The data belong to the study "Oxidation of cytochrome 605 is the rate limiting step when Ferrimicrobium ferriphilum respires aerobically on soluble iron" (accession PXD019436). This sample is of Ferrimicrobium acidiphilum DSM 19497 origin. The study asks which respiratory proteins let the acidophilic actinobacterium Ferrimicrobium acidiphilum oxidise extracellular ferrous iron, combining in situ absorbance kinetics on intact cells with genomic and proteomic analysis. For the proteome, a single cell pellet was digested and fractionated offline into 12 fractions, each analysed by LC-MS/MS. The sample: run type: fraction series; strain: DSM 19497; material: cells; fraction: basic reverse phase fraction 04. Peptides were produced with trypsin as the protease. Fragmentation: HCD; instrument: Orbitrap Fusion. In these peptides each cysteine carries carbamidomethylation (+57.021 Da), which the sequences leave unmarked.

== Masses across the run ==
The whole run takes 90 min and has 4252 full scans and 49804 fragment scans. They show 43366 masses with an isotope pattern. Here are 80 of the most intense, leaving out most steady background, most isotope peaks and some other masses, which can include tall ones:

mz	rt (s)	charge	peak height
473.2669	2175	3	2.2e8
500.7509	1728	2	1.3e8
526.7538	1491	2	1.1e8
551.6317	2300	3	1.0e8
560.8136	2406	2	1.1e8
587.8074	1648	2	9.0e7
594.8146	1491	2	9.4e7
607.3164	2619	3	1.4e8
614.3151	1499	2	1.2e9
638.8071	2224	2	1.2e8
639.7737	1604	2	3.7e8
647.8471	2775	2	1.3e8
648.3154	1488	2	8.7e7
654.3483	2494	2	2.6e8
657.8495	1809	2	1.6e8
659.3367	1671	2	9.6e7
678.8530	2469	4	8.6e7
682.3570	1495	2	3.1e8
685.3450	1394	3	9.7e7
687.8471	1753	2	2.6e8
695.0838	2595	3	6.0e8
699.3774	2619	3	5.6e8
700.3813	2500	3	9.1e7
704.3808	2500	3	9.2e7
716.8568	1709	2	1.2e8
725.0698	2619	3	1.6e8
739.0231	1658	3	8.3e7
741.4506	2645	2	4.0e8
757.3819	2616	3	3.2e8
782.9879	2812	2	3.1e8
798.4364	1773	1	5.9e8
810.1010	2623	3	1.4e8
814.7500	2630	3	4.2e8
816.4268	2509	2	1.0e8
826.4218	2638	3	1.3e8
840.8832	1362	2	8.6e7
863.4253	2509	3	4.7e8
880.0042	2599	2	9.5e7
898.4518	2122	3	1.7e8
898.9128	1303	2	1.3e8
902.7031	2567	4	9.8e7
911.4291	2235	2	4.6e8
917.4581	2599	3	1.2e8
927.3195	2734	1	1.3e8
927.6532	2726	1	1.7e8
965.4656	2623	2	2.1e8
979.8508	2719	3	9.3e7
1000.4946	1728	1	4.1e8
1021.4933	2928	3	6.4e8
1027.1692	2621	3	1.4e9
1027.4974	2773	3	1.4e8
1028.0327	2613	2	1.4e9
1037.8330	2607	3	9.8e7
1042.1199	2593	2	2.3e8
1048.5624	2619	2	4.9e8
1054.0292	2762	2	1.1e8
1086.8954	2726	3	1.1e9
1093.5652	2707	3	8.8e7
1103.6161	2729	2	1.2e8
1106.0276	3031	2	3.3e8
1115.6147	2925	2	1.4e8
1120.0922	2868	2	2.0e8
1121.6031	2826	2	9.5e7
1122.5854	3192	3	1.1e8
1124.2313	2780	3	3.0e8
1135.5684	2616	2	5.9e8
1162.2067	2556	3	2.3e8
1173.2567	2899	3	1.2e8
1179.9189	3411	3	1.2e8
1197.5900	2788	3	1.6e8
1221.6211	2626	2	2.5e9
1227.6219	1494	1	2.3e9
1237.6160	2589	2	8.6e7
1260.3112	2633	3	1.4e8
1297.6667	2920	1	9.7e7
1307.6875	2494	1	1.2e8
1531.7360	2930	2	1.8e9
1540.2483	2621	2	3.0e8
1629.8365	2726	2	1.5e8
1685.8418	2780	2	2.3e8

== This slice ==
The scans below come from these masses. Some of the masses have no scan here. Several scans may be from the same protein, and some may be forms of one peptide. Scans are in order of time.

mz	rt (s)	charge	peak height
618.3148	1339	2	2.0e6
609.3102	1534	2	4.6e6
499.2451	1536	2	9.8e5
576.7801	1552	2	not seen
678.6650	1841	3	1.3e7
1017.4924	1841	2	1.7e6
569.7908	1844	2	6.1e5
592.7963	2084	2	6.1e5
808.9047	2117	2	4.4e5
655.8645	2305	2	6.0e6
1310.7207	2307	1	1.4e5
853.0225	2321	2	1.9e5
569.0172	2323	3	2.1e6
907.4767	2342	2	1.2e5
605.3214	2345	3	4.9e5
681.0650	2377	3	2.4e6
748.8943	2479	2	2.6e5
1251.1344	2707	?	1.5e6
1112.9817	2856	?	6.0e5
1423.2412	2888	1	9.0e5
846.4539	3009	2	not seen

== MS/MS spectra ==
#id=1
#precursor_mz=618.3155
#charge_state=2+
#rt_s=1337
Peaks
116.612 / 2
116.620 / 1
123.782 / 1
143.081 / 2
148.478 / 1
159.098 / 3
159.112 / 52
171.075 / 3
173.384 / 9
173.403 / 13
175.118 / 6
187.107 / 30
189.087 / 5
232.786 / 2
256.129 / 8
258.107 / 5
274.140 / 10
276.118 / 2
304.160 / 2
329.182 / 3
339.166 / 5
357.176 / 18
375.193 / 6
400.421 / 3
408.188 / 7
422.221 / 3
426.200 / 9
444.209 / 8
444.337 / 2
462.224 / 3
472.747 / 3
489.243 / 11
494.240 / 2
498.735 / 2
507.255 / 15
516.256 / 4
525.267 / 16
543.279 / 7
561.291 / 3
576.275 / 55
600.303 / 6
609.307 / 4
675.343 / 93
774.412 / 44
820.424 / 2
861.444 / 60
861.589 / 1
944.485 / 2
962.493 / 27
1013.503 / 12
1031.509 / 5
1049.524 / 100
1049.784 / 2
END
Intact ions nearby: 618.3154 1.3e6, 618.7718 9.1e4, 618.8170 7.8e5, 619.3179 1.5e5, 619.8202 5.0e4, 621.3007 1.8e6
Proposed peptide: SVSTSVVSNAER
ID confidence: 99%
Next best: nothing close
Protein: Acetoin:2,6-dichlorophenolindophenol oxidoreductase subunit alpha (acoA1, A0A0D8FWC0)
Peak identities: 159.112 a2, 171.075 internal ST-H2O, 175.118 y1, 187.107 b2, 189.087 internal ST, 256.129 b3-H2O, 258.107 internal STS-H2O, 274.140 b3, 276.118 internal STS, 304.160 y2, 357.176 b4-H2O, 375.193 b4, 422.221 y8-H2O²⁺, 444.209 b5-H2O, 462.224 b5, 472.747 y9-H2O²⁺, 489.243 y4, 516.256 y10-H2O²⁺, 525.267 y10²⁺, 543.279 b6-H2O, 561.291 b6, 576.275 y5, 609.307 precursor-H2O²⁺, 675.343 y6, 774.412 y7, 861.444 b9, 944.485 y9-H2O, 962.493 y9, 1031.509 y10-H2O, 1049.524 y10

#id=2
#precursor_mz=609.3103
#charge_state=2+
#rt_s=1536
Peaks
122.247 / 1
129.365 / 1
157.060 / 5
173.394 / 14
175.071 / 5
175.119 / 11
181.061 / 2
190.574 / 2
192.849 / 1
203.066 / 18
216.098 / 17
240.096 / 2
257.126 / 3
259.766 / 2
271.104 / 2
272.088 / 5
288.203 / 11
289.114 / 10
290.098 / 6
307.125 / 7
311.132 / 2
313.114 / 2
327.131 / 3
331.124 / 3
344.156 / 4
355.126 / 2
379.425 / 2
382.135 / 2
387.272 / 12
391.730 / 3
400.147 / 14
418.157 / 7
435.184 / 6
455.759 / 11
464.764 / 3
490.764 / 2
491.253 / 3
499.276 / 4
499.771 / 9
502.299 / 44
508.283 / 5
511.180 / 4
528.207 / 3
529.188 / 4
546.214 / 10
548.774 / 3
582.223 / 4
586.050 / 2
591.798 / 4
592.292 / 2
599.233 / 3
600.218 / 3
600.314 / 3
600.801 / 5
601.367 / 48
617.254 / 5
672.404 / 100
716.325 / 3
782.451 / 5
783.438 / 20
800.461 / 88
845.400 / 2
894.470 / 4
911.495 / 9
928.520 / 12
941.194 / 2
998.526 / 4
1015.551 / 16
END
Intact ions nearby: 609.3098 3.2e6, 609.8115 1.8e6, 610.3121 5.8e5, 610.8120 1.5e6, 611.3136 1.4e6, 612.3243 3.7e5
Proposed peptide: SDSQQAVDVLR
ID confidence: 99%
Next best: nothing close
Protein: Glycerol kinase (glpK2, A0A0D8FQZ6)
Peak identities: 175.071 a2, 175.119 y1, 203.066 b2, 216.098 internal SQ, 257.126 internal QQ, 272.088 b3-H2O, 288.203 y2, 290.098 b3, 313.114 internal DSQ-H2O, 331.124 internal DSQ, 344.156 internal SQQ, 387.272 y3, 391.730 y7-H2O²⁺, 400.147 b4-H2O, 418.157 b4, 455.759 y8-H2O²⁺, 464.764 y8²⁺, 499.276 y9-H2O²⁺, 499.771 y9-NH3²⁺, 502.299 y4, 508.283 y9²⁺, 528.207 b5-H2O, 529.188 b5-NH3, 546.214 b5, 600.801 precursor-NH3²⁺, 601.367 y5, 617.254 b6, 672.404 y6, 716.325 b7, 782.451 y7-H2O, 783.438 y7-NH3, 800.461 y7, 911.495 y8-NH3, 928.520 y8, 998.526 y9-NH3, 1015.551 y9

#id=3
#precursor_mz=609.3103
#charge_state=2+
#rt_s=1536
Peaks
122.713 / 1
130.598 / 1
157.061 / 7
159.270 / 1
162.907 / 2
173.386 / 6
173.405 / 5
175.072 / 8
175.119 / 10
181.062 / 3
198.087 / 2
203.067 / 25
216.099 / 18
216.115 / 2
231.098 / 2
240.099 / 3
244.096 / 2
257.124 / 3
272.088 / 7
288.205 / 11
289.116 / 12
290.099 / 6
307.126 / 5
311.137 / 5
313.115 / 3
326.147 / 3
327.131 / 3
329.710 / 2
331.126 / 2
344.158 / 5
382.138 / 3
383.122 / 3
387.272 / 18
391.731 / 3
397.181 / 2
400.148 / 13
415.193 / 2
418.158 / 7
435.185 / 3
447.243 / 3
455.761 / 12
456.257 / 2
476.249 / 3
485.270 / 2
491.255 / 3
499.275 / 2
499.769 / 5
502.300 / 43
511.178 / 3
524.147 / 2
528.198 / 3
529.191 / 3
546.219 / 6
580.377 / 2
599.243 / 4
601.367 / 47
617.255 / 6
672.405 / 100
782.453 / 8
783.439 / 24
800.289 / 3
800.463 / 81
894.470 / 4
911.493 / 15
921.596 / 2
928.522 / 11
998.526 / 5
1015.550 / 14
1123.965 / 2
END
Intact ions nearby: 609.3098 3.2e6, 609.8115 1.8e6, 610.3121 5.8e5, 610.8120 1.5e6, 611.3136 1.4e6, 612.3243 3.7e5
The same precursor as scan 2 and at about the same time. Recurring here: that scan's y2, y3, y4, y5, y6, y7, y8 and y9.
Proposed peptide: SDSQQAVDVLR
ID confidence: 99%
Next best: nothing close
Protein: Glycerol kinase (glpK2, A0A0D8FQZ6)
Peak identities: 175.072 a2, 175.119 y1, 198.087 internal SQ-H2O, 203.067 b2, 216.099 internal SQ, 257.124 internal QQ, 272.088 b3-H2O, 288.205 y2, 290.099 b3, 313.115 internal DSQ-H2O, 326.147 internal SQQ-H2O, 331.126 internal DSQ, 344.158 internal SQQ, 387.272 y3, 391.731 y7-H2O²⁺, 400.148 b4-H2O, 415.193 internal SQQA, 418.158 b4, 455.761 y8-H2O²⁺, 456.257 y8-NH3²⁺, 485.270 y4-NH3, 499.275 y9-H2O²⁺, 499.769 y9-NH3²⁺, 502.300 y4, 529.191 b5-NH3, 546.219 b5, 599.243 b6-H2O, 601.367 y5, 617.255 b6, 672.405 y6, 782.453 y7-H2O, 783.439 y7-NH3, 800.463 y7, 911.493 y8-NH3, 928.522 y8, 998.526 y9-NH3, 1015.550 y9

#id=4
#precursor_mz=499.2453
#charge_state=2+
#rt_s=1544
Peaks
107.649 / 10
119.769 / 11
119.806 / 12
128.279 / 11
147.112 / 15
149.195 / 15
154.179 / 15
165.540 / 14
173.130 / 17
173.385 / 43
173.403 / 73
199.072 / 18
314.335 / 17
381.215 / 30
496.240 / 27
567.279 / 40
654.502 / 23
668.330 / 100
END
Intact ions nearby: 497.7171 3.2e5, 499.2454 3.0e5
Proposed peptide: ESLTADSFK
ID confidence: 99%
Next best: nothing close
Protein: Adenine deaminase (adeC, A0A0D8FTF0)
Peak identities: 147.112 y1, 199.072 b2-H2O, 381.215 y3, 496.240 y4, 567.279 y5, 668.330 y6

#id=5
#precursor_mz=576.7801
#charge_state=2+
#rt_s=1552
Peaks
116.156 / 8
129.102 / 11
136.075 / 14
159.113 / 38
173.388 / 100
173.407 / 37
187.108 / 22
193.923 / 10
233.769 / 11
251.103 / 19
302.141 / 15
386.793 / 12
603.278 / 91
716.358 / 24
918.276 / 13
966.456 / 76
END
Proposed peptide: SVSYLPSEDR
ID confidence: 80%
Next best: nothing close
Protein: Demethylmenaquinone methyltransferase (ubiE3, A0A0D8FV91), if the peptide is right
Peak identities: 136.075 Y immonium, 159.113 a2, 187.108 b2, 251.103 internal SY, 302.141 y5²⁺, 603.278 y5, 716.358 y6, 966.456 y8

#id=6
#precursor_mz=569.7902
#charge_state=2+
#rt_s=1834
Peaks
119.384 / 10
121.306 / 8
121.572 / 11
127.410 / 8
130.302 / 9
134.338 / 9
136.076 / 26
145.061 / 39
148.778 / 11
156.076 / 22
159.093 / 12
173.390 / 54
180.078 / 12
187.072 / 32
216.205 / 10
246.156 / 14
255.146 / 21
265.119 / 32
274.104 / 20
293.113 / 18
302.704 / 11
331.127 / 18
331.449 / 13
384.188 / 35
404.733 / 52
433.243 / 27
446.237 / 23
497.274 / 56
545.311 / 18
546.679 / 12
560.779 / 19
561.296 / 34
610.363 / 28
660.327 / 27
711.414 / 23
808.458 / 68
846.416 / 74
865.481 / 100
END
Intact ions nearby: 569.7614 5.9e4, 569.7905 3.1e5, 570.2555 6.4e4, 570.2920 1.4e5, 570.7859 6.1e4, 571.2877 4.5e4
Proposed peptide: SGEGPTLLEVH
ID confidence: 99%
Next best: nothing close
Protein: Acetoin:2,6-dichlorophenolindophenol oxidoreductase subunit alpha (acoA1, A0A0D8FWC0)
Peak identities: 145.061 b2, 156.076 y1, 187.072 internal GE, 255.146 y2, 274.104 b3, 331.127 b4, 384.188 y3, 404.733 y7²⁺, 433.243 y8²⁺, 497.274 y4, 560.779 precursor-H2O²⁺, 610.363 y5, 711.414 y6, 808.458 y7, 865.481 y8

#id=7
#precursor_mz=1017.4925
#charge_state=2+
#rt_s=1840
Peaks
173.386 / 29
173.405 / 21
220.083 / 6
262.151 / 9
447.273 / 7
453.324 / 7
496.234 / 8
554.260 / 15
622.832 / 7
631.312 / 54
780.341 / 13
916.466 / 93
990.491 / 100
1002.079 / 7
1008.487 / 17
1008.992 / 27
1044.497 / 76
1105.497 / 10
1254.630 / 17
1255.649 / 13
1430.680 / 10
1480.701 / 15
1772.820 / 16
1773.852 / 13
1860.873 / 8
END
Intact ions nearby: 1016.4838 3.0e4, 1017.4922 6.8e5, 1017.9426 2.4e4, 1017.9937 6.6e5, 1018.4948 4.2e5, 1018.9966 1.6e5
Proposed peptide: SDLATVADRDPIPEYESR
ID confidence: 90%
Next best: nothing close
Protein: Acetoin:2,6-dichlorophenolindophenol oxidoreductase subunit alpha (acoA1, A0A0D8FWC0)
Peak identities: 262.151 y2, 554.260 y4, 631.312 y10²⁺, 780.341 y6, 916.466 y16²⁺, 990.491 y8, 1008.487 precursor-H2O²⁺, 1008.992 precursor-NH3²⁺, 1044.497 b10, 1105.497 y9, 1254.630 b12, 1430.680 y12-NH3, 1480.701 b14, 1772.820 b16

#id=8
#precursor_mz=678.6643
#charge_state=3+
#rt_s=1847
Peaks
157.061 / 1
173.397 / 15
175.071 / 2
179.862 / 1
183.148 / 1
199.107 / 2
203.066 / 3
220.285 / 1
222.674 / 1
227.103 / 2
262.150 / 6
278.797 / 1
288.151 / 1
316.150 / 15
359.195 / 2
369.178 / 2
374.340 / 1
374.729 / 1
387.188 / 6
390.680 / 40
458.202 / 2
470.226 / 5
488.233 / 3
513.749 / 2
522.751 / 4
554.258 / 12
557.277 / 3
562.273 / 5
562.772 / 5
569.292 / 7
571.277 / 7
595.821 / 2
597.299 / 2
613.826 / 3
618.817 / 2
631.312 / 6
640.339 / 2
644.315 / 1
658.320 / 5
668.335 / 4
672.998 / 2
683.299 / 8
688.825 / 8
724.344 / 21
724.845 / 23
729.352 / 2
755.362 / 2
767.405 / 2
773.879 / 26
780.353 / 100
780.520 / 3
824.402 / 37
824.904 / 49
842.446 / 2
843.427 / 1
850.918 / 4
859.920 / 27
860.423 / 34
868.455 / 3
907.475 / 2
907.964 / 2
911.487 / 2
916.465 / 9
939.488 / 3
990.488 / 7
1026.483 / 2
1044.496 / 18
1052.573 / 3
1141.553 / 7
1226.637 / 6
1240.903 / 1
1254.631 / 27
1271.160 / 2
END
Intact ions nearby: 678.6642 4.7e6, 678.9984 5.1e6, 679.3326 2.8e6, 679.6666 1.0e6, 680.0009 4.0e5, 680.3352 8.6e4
Same neutral mass as scan 7, at another charge and at about the same time. Shared peaks include scan 7's b10, b12, y2, y4, y6, y8, y10²⁺ and y16²⁺.
Proposed peptide: SDLATVADRDPIPEYESR
ID confidence: 99%
Next best: nothing close
Protein: Acetoin:2,6-dichlorophenolindophenol oxidoreductase subunit alpha (acoA1, A0A0D8FWC0)
Peak identities: 175.071 a2, 199.107 internal PE-CO, 203.066 b2, 227.103 internal PE, 262.150 y2, 316.150 b3, 359.195 a4, 369.178 b4-H2O, 387.188 b4, 390.680 y6²⁺, 458.202 internal ADRD, 470.226 b5-H2O, 488.233 b5, 513.749 b10-H2O²⁺, 522.751 b10²⁺, 554.258 y4, 562.273 b11-H2O²⁺, 562.772 b11-H2O²⁺ iso1, 569.292 b6-H2O, 571.277 b11²⁺, 618.817 b12-H2O²⁺, 631.312 y10²⁺, 683.299 y5, 688.825 y11²⁺, 724.344 y12²⁺, 724.845 y12²⁺ iso1, 755.362 b8-H2O, 773.879 y13²⁺, 780.353 y6, 824.402 y14²⁺, 824.904 y14²⁺ iso1, 850.918 y15-H2O²⁺, 859.920 y15²⁺, 860.423 y15²⁺ iso1, 916.465 y16²⁺, 990.488 y8, 1026.483 b10-H2O, 1044.496 b10, 1141.553 b11, 1226.637 a12, 1254.631 b12

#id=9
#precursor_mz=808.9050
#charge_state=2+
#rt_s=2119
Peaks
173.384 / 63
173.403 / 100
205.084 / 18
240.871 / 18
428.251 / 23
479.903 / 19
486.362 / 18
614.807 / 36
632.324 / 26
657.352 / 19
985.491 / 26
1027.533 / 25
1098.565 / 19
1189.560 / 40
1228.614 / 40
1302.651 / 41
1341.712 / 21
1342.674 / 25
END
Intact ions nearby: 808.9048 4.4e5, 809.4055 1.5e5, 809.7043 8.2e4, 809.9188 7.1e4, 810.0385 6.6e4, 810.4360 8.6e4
Proposed peptide: ASGVLDDEVVKDIAAD
ID confidence: 90%
Next best: nothing close
Protein: Acetoin:2,6-dichlorophenolindophenol oxidoreductase subunit alpha (acoA1, A0A0D8FWC0)
Peak identities: 205.084 y2, 428.251 b5, 614.807 b12²⁺, 632.324 y6, 985.491 b10, 1189.560 y11, 1228.614 b12, 1302.651 y12, 1341.712 b13

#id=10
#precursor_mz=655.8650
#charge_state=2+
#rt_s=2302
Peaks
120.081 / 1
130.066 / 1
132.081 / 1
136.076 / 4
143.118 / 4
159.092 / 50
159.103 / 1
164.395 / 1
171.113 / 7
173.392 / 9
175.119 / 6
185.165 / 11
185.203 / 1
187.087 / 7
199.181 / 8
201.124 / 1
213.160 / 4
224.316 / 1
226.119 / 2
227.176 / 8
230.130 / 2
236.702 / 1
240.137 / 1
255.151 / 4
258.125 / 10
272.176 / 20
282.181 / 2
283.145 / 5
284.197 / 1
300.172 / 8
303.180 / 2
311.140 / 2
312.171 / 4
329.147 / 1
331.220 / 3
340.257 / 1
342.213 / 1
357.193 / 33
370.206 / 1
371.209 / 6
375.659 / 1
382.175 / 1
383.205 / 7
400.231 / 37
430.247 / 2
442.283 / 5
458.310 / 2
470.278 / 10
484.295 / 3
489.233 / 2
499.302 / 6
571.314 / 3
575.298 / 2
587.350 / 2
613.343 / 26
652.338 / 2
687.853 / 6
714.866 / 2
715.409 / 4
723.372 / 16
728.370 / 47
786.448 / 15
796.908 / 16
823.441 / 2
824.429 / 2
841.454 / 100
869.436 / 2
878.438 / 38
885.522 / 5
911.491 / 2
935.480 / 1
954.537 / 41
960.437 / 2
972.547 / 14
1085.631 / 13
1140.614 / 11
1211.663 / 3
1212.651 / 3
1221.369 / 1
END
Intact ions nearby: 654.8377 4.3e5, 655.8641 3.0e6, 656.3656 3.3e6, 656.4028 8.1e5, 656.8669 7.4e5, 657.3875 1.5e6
Proposed peptide: VAWILDNVPGAR
ID confidence: 99%
Next best: nothing close
Protein: Glycerol kinase (glpK2, A0A0D8FQZ6)
Peak identities: 143.118 a2, 159.092 W immonium, 171.113 b2, 175.119 y1, 199.181 internal IL-CO, 226.119 internal PGA, 227.176 internal IL, 230.130 internal AW-CO, 258.125 internal AW, 272.176 internal WI-CO, 300.172 internal WI, 303.180 y3, 329.147 internal DNV, 357.193 b3, 371.209 internal AWI, 383.205 y4-NH3, 400.231 y4, 442.283 a4, 470.278 b4, 484.295 internal AWIL, 499.302 y5, 613.343 y6, 728.370 y7, 823.441 y8-H2O, 824.429 y8-NH3, 841.454 y8, 911.491 b8, 954.537 y9, 1140.614 y10, 1211.663 y11

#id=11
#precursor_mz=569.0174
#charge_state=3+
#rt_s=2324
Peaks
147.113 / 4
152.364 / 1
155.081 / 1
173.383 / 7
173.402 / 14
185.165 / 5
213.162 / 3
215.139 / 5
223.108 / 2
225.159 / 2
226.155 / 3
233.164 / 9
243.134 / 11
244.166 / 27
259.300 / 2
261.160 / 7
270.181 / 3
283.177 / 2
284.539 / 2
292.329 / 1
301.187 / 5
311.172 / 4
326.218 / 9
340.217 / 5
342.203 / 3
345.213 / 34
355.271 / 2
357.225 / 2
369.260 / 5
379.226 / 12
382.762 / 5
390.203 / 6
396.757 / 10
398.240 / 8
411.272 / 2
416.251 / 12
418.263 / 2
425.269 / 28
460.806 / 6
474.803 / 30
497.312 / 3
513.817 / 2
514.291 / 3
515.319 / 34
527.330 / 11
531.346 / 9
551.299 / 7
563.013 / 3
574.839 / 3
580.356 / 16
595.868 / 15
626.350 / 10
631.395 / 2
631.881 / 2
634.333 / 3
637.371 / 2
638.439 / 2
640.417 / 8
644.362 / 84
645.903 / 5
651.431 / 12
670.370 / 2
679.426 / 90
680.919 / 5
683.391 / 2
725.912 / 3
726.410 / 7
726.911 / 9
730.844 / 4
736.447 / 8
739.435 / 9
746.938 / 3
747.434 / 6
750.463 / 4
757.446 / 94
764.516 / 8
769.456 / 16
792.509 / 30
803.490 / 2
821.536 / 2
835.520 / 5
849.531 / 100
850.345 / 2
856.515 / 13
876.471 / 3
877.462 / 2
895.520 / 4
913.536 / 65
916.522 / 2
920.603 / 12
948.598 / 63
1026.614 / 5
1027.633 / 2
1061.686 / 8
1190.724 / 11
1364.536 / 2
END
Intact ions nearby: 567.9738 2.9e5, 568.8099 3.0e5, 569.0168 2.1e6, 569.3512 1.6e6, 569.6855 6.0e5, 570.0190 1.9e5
Proposed peptide: VLRPGGVLGVLEVATPK
ID confidence: 99%
Next best: nothing close
Protein: Demethylmenaquinone methyltransferase (ubiE3, A0A0D8FV91)
Peak identities: 147.113 y1, 155.081 internal PG, 185.165 a2, 213.162 b2, 215.139 internal LE-CO, 226.155 y2-H2O, 243.134 internal LE, 244.166 y2, 270.181 internal GVL, 311.172 internal PGGV, 340.217 b7²⁺, 342.203 internal VLE, 345.213 y3, 369.260 b3, 379.226 y7²⁺, 396.757 b8²⁺, 398.240 y4-H2O, 416.251 y4, 425.269 b9²⁺, 474.803 b10²⁺, 497.312 y5-H2O, 513.817 y10²⁺, 515.319 y5, 531.346 b11²⁺, 563.013 precursor-H2O³⁺, 580.356 b6, 595.868 b12²⁺, 626.350 y6-H2O, 644.362 y6, 651.431 a7, 679.426 b7, 680.919 b14²⁺, 739.435 y7-H2O, 757.446 y7, 764.516 a8, 792.509 b8, 803.490 y16²⁺, 821.536 a9, 849.531 b9, 856.515 y8, 895.520 y9-H2O, 913.536 y9, 920.603 a10, 948.598 b10, 1026.614 y10, 1061.686 b11, 1190.724 b12

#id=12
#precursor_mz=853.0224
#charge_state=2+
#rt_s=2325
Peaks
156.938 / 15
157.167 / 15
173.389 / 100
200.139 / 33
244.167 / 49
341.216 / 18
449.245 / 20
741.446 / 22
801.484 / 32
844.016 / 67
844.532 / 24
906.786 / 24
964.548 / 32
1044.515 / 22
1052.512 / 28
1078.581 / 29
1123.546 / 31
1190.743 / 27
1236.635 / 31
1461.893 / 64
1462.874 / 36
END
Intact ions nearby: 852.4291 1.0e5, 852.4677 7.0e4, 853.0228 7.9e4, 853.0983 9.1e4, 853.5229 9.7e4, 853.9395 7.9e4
Proposed peptide: VLRPGGVLGVLEVATPK
ID confidence: 60%
Next best: nothing close
Protein: Demethylmenaquinone methyltransferase (ubiE3, A0A0D8FV91), if the peptide is right
Peak identities: 244.167 y2, 844.016 precursor-H2O²⁺, 1190.743 b12, 1461.893 b15

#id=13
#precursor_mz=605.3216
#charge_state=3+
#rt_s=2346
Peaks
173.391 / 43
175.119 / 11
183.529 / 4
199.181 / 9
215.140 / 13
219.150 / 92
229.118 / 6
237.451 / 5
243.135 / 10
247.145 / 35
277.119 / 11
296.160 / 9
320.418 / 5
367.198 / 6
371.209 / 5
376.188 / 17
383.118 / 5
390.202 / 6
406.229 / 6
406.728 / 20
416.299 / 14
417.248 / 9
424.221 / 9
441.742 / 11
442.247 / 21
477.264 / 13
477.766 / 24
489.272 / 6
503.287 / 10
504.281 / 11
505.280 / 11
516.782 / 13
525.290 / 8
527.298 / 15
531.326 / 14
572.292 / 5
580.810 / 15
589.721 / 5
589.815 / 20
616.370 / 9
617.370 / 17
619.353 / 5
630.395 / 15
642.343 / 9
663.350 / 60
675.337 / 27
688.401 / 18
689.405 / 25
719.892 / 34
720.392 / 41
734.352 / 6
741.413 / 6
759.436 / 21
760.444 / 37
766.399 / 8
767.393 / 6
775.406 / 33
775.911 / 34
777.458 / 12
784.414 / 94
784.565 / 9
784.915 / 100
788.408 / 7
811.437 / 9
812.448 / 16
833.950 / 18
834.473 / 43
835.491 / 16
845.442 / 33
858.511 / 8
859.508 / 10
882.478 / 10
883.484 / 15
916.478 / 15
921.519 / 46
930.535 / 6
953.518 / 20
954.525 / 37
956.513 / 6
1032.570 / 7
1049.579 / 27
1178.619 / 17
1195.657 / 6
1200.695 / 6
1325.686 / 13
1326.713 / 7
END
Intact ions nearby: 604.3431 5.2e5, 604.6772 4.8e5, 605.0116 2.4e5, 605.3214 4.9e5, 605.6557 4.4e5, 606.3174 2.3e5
Proposed peptide: FVELFEQSGFVDLKR
ID confidence: 99%
Next best: nothing close
Protein: Demethylmenaquinone methyltransferase (ubiE3, A0A0D8FV91)
Peak identities: 175.119 y1, 215.140 internal EL-CO, 219.150 a2, 229.118 internal VE, 243.135 internal EL, 247.145 b2, 277.119 internal FE, 376.188 b3, 390.202 internal ELF, 416.299 y3, 489.272 b4, 516.782 y9-NH3²⁺, 525.290 y9²⁺, 531.326 y4, 580.810 y10-H2O²⁺, 589.815 y10²⁺, 630.395 y5, 663.350 y11²⁺, 719.892 y12²⁺, 720.392 y12²⁺ iso1, 760.444 y6-NH3, 775.406 y13-H2O²⁺, 775.911 y13-H2O²⁺ iso1, 777.458 y6, 784.414 y13²⁺, 784.915 y13²⁺ iso1, 833.950 y14²⁺, 921.519 y8, 1049.579 y9, 1178.619 y10, 1325.686 y11

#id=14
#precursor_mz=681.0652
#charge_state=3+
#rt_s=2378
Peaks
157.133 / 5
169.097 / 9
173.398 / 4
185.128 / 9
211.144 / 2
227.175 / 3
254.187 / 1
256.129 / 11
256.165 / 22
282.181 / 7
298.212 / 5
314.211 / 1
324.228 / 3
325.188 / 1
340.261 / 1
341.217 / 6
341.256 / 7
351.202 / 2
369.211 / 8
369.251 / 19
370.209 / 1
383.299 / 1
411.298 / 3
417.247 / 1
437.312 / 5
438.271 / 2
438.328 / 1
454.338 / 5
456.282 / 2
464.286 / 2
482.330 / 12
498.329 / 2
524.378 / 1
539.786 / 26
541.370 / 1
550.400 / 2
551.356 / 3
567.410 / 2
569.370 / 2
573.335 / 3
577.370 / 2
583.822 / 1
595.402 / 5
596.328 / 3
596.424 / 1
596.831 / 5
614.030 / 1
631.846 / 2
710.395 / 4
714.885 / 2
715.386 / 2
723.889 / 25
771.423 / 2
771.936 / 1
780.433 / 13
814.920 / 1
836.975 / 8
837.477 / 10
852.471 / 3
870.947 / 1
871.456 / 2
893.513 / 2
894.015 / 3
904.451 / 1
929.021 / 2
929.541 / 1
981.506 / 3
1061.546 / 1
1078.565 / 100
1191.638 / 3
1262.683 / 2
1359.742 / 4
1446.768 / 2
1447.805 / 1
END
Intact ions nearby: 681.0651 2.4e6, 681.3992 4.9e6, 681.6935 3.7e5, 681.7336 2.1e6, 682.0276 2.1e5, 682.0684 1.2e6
Proposed peptide: LAALLLSPAIPQ[Deamidated]AAHGVIER
ID confidence: 98%
Next best: nothing close
Protein: Methionine--tRNA ligase (metG, A0A0D8FYT4)
Peak identities: 157.133 a2, 169.097 internal PA, 185.128 b2, 211.144 internal IP, 227.175 internal LL, 256.129 internal SPA, 256.165 b3, 282.181 internal PAI, 298.212 internal ALL, 340.261 internal LLL, 341.256 a4, 369.211 internal LSPA, 369.251 b4, 411.298 internal ALLL, 417.247 y3, 454.338 a5, 482.330 b5, 539.786 y10²⁺, 573.335 y5, 596.328 y11²⁺, 631.846 y12²⁺, 710.395 y6, 714.885 y14-H2O²⁺, 715.386 y14-H2O²⁺ iso1, 723.889 y14²⁺, 771.423 y15-H2O²⁺, 780.433 y15²⁺, 836.975 y16²⁺, 837.477 y16²⁺ iso1, 852.471 y8, 893.513 y17²⁺, 894.015 y17²⁺ iso1, 929.021 y18²⁺, 981.506 y9, 1061.546 y10-NH3, 1078.565 y10, 1191.638 y11, 1262.683 y12, 1359.742 y13, 1446.768 y14

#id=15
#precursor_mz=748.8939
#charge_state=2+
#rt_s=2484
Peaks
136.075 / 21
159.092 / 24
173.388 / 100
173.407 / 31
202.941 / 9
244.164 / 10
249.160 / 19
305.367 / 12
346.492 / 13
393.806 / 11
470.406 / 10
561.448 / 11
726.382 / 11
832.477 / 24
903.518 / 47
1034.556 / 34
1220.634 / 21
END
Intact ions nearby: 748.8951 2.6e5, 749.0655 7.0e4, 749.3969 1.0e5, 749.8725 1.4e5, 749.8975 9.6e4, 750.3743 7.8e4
Proposed peptide: LYWMAADAITITK
ID confidence: 90%
Next best: nothing close
Protein: Transport permease protein (drrB, A0A0D8FX84)
Peak identities: 136.075 Y immonium, 159.092 W immonium, 249.160 a2, 832.477 y8, 903.518 y9, 1034.556 y10, 1220.634 y11

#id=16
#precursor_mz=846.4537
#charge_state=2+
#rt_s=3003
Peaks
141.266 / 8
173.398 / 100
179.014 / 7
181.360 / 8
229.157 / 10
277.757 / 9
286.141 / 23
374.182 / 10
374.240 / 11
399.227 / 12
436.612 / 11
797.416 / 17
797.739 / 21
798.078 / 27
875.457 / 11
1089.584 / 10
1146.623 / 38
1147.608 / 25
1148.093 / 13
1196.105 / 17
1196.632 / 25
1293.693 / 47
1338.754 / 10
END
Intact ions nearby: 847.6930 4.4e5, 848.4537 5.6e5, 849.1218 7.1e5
Proposed peptide: GDLIFGTIDSWLINK
ID confidence: 90%
Next best: nothing close
Protein: Glycerol kinase (glpK2, A0A0D8FQZ6)
Peak identities: 286.141 b3, 374.240 y3, 399.227 b4, 875.457 y7, 1089.584 y9, 1146.623 y10, 1293.693 y11

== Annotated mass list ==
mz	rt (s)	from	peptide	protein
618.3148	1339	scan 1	SVSTSVVSNAER	acoA1
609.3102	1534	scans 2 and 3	SDSQQAVDVLR	glpK2
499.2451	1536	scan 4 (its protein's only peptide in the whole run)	ESLTADSFK	adeC (rests on one peptide)
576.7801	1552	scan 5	SVSYLPSEDR (uncertain)	ubiE3, if the peptide is right
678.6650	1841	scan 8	SDLATVADRDPIPEYESR	acoA1
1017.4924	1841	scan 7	SDLATVADRDPIPEYESR	acoA1
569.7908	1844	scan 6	SGEGPTLLEVH	acoA1
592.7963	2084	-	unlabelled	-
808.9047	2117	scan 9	ASGVLDDEVVKDIAAD	acoA1
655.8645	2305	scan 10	VAWILDNVPGAR	glpK2
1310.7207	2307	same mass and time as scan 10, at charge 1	VAWILDNVPGAR	glpK2
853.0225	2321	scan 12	VLRPGGVLGVLEVATPK (uncertain)	ubiE3, if the peptide is right
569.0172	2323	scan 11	VLRPGGVLGVLEVATPK	ubiE3
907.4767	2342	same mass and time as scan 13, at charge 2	FVELFEQSGFVDLKR	ubiE3
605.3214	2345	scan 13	FVELFEQSGFVDLKR	ubiE3
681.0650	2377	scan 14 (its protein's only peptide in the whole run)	LAALLLSPAIPQ[Deamidated]AAHGVIER	metG (rests on one peptide)
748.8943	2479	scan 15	LYWMAADAITITK	drrB
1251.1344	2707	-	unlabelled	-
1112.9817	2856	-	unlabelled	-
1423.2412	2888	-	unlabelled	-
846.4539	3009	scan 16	GDLIFGTIDSWLINK	glpK2

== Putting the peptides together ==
- Scans 1, 6, 7, 8 and 9: 4 peptides of Acetoin:2,6-dichlorophenolindophenol oxidoreductase subunit alpha (acoA1, A0A0D8FWC0). These scans cover residues 190-201, 233-243, 260-277 and 280-295 of its 324 residues.
- Scans 2, 3, 10 and 16: 3 peptides of Glycerol kinase (glpK2, A0A0D8FQZ6). These scans cover residues 140-151, 157-171 and 395-405 of its 497 residues.
- Scans 11 and 13: 2 peptides of Demethylmenaquinone methyltransferase (ubiE3, A0A0D8FV91). These scans cover residues 134-150 and 196-210 of its 228 residues. Scans 5 and 12 may belong here too.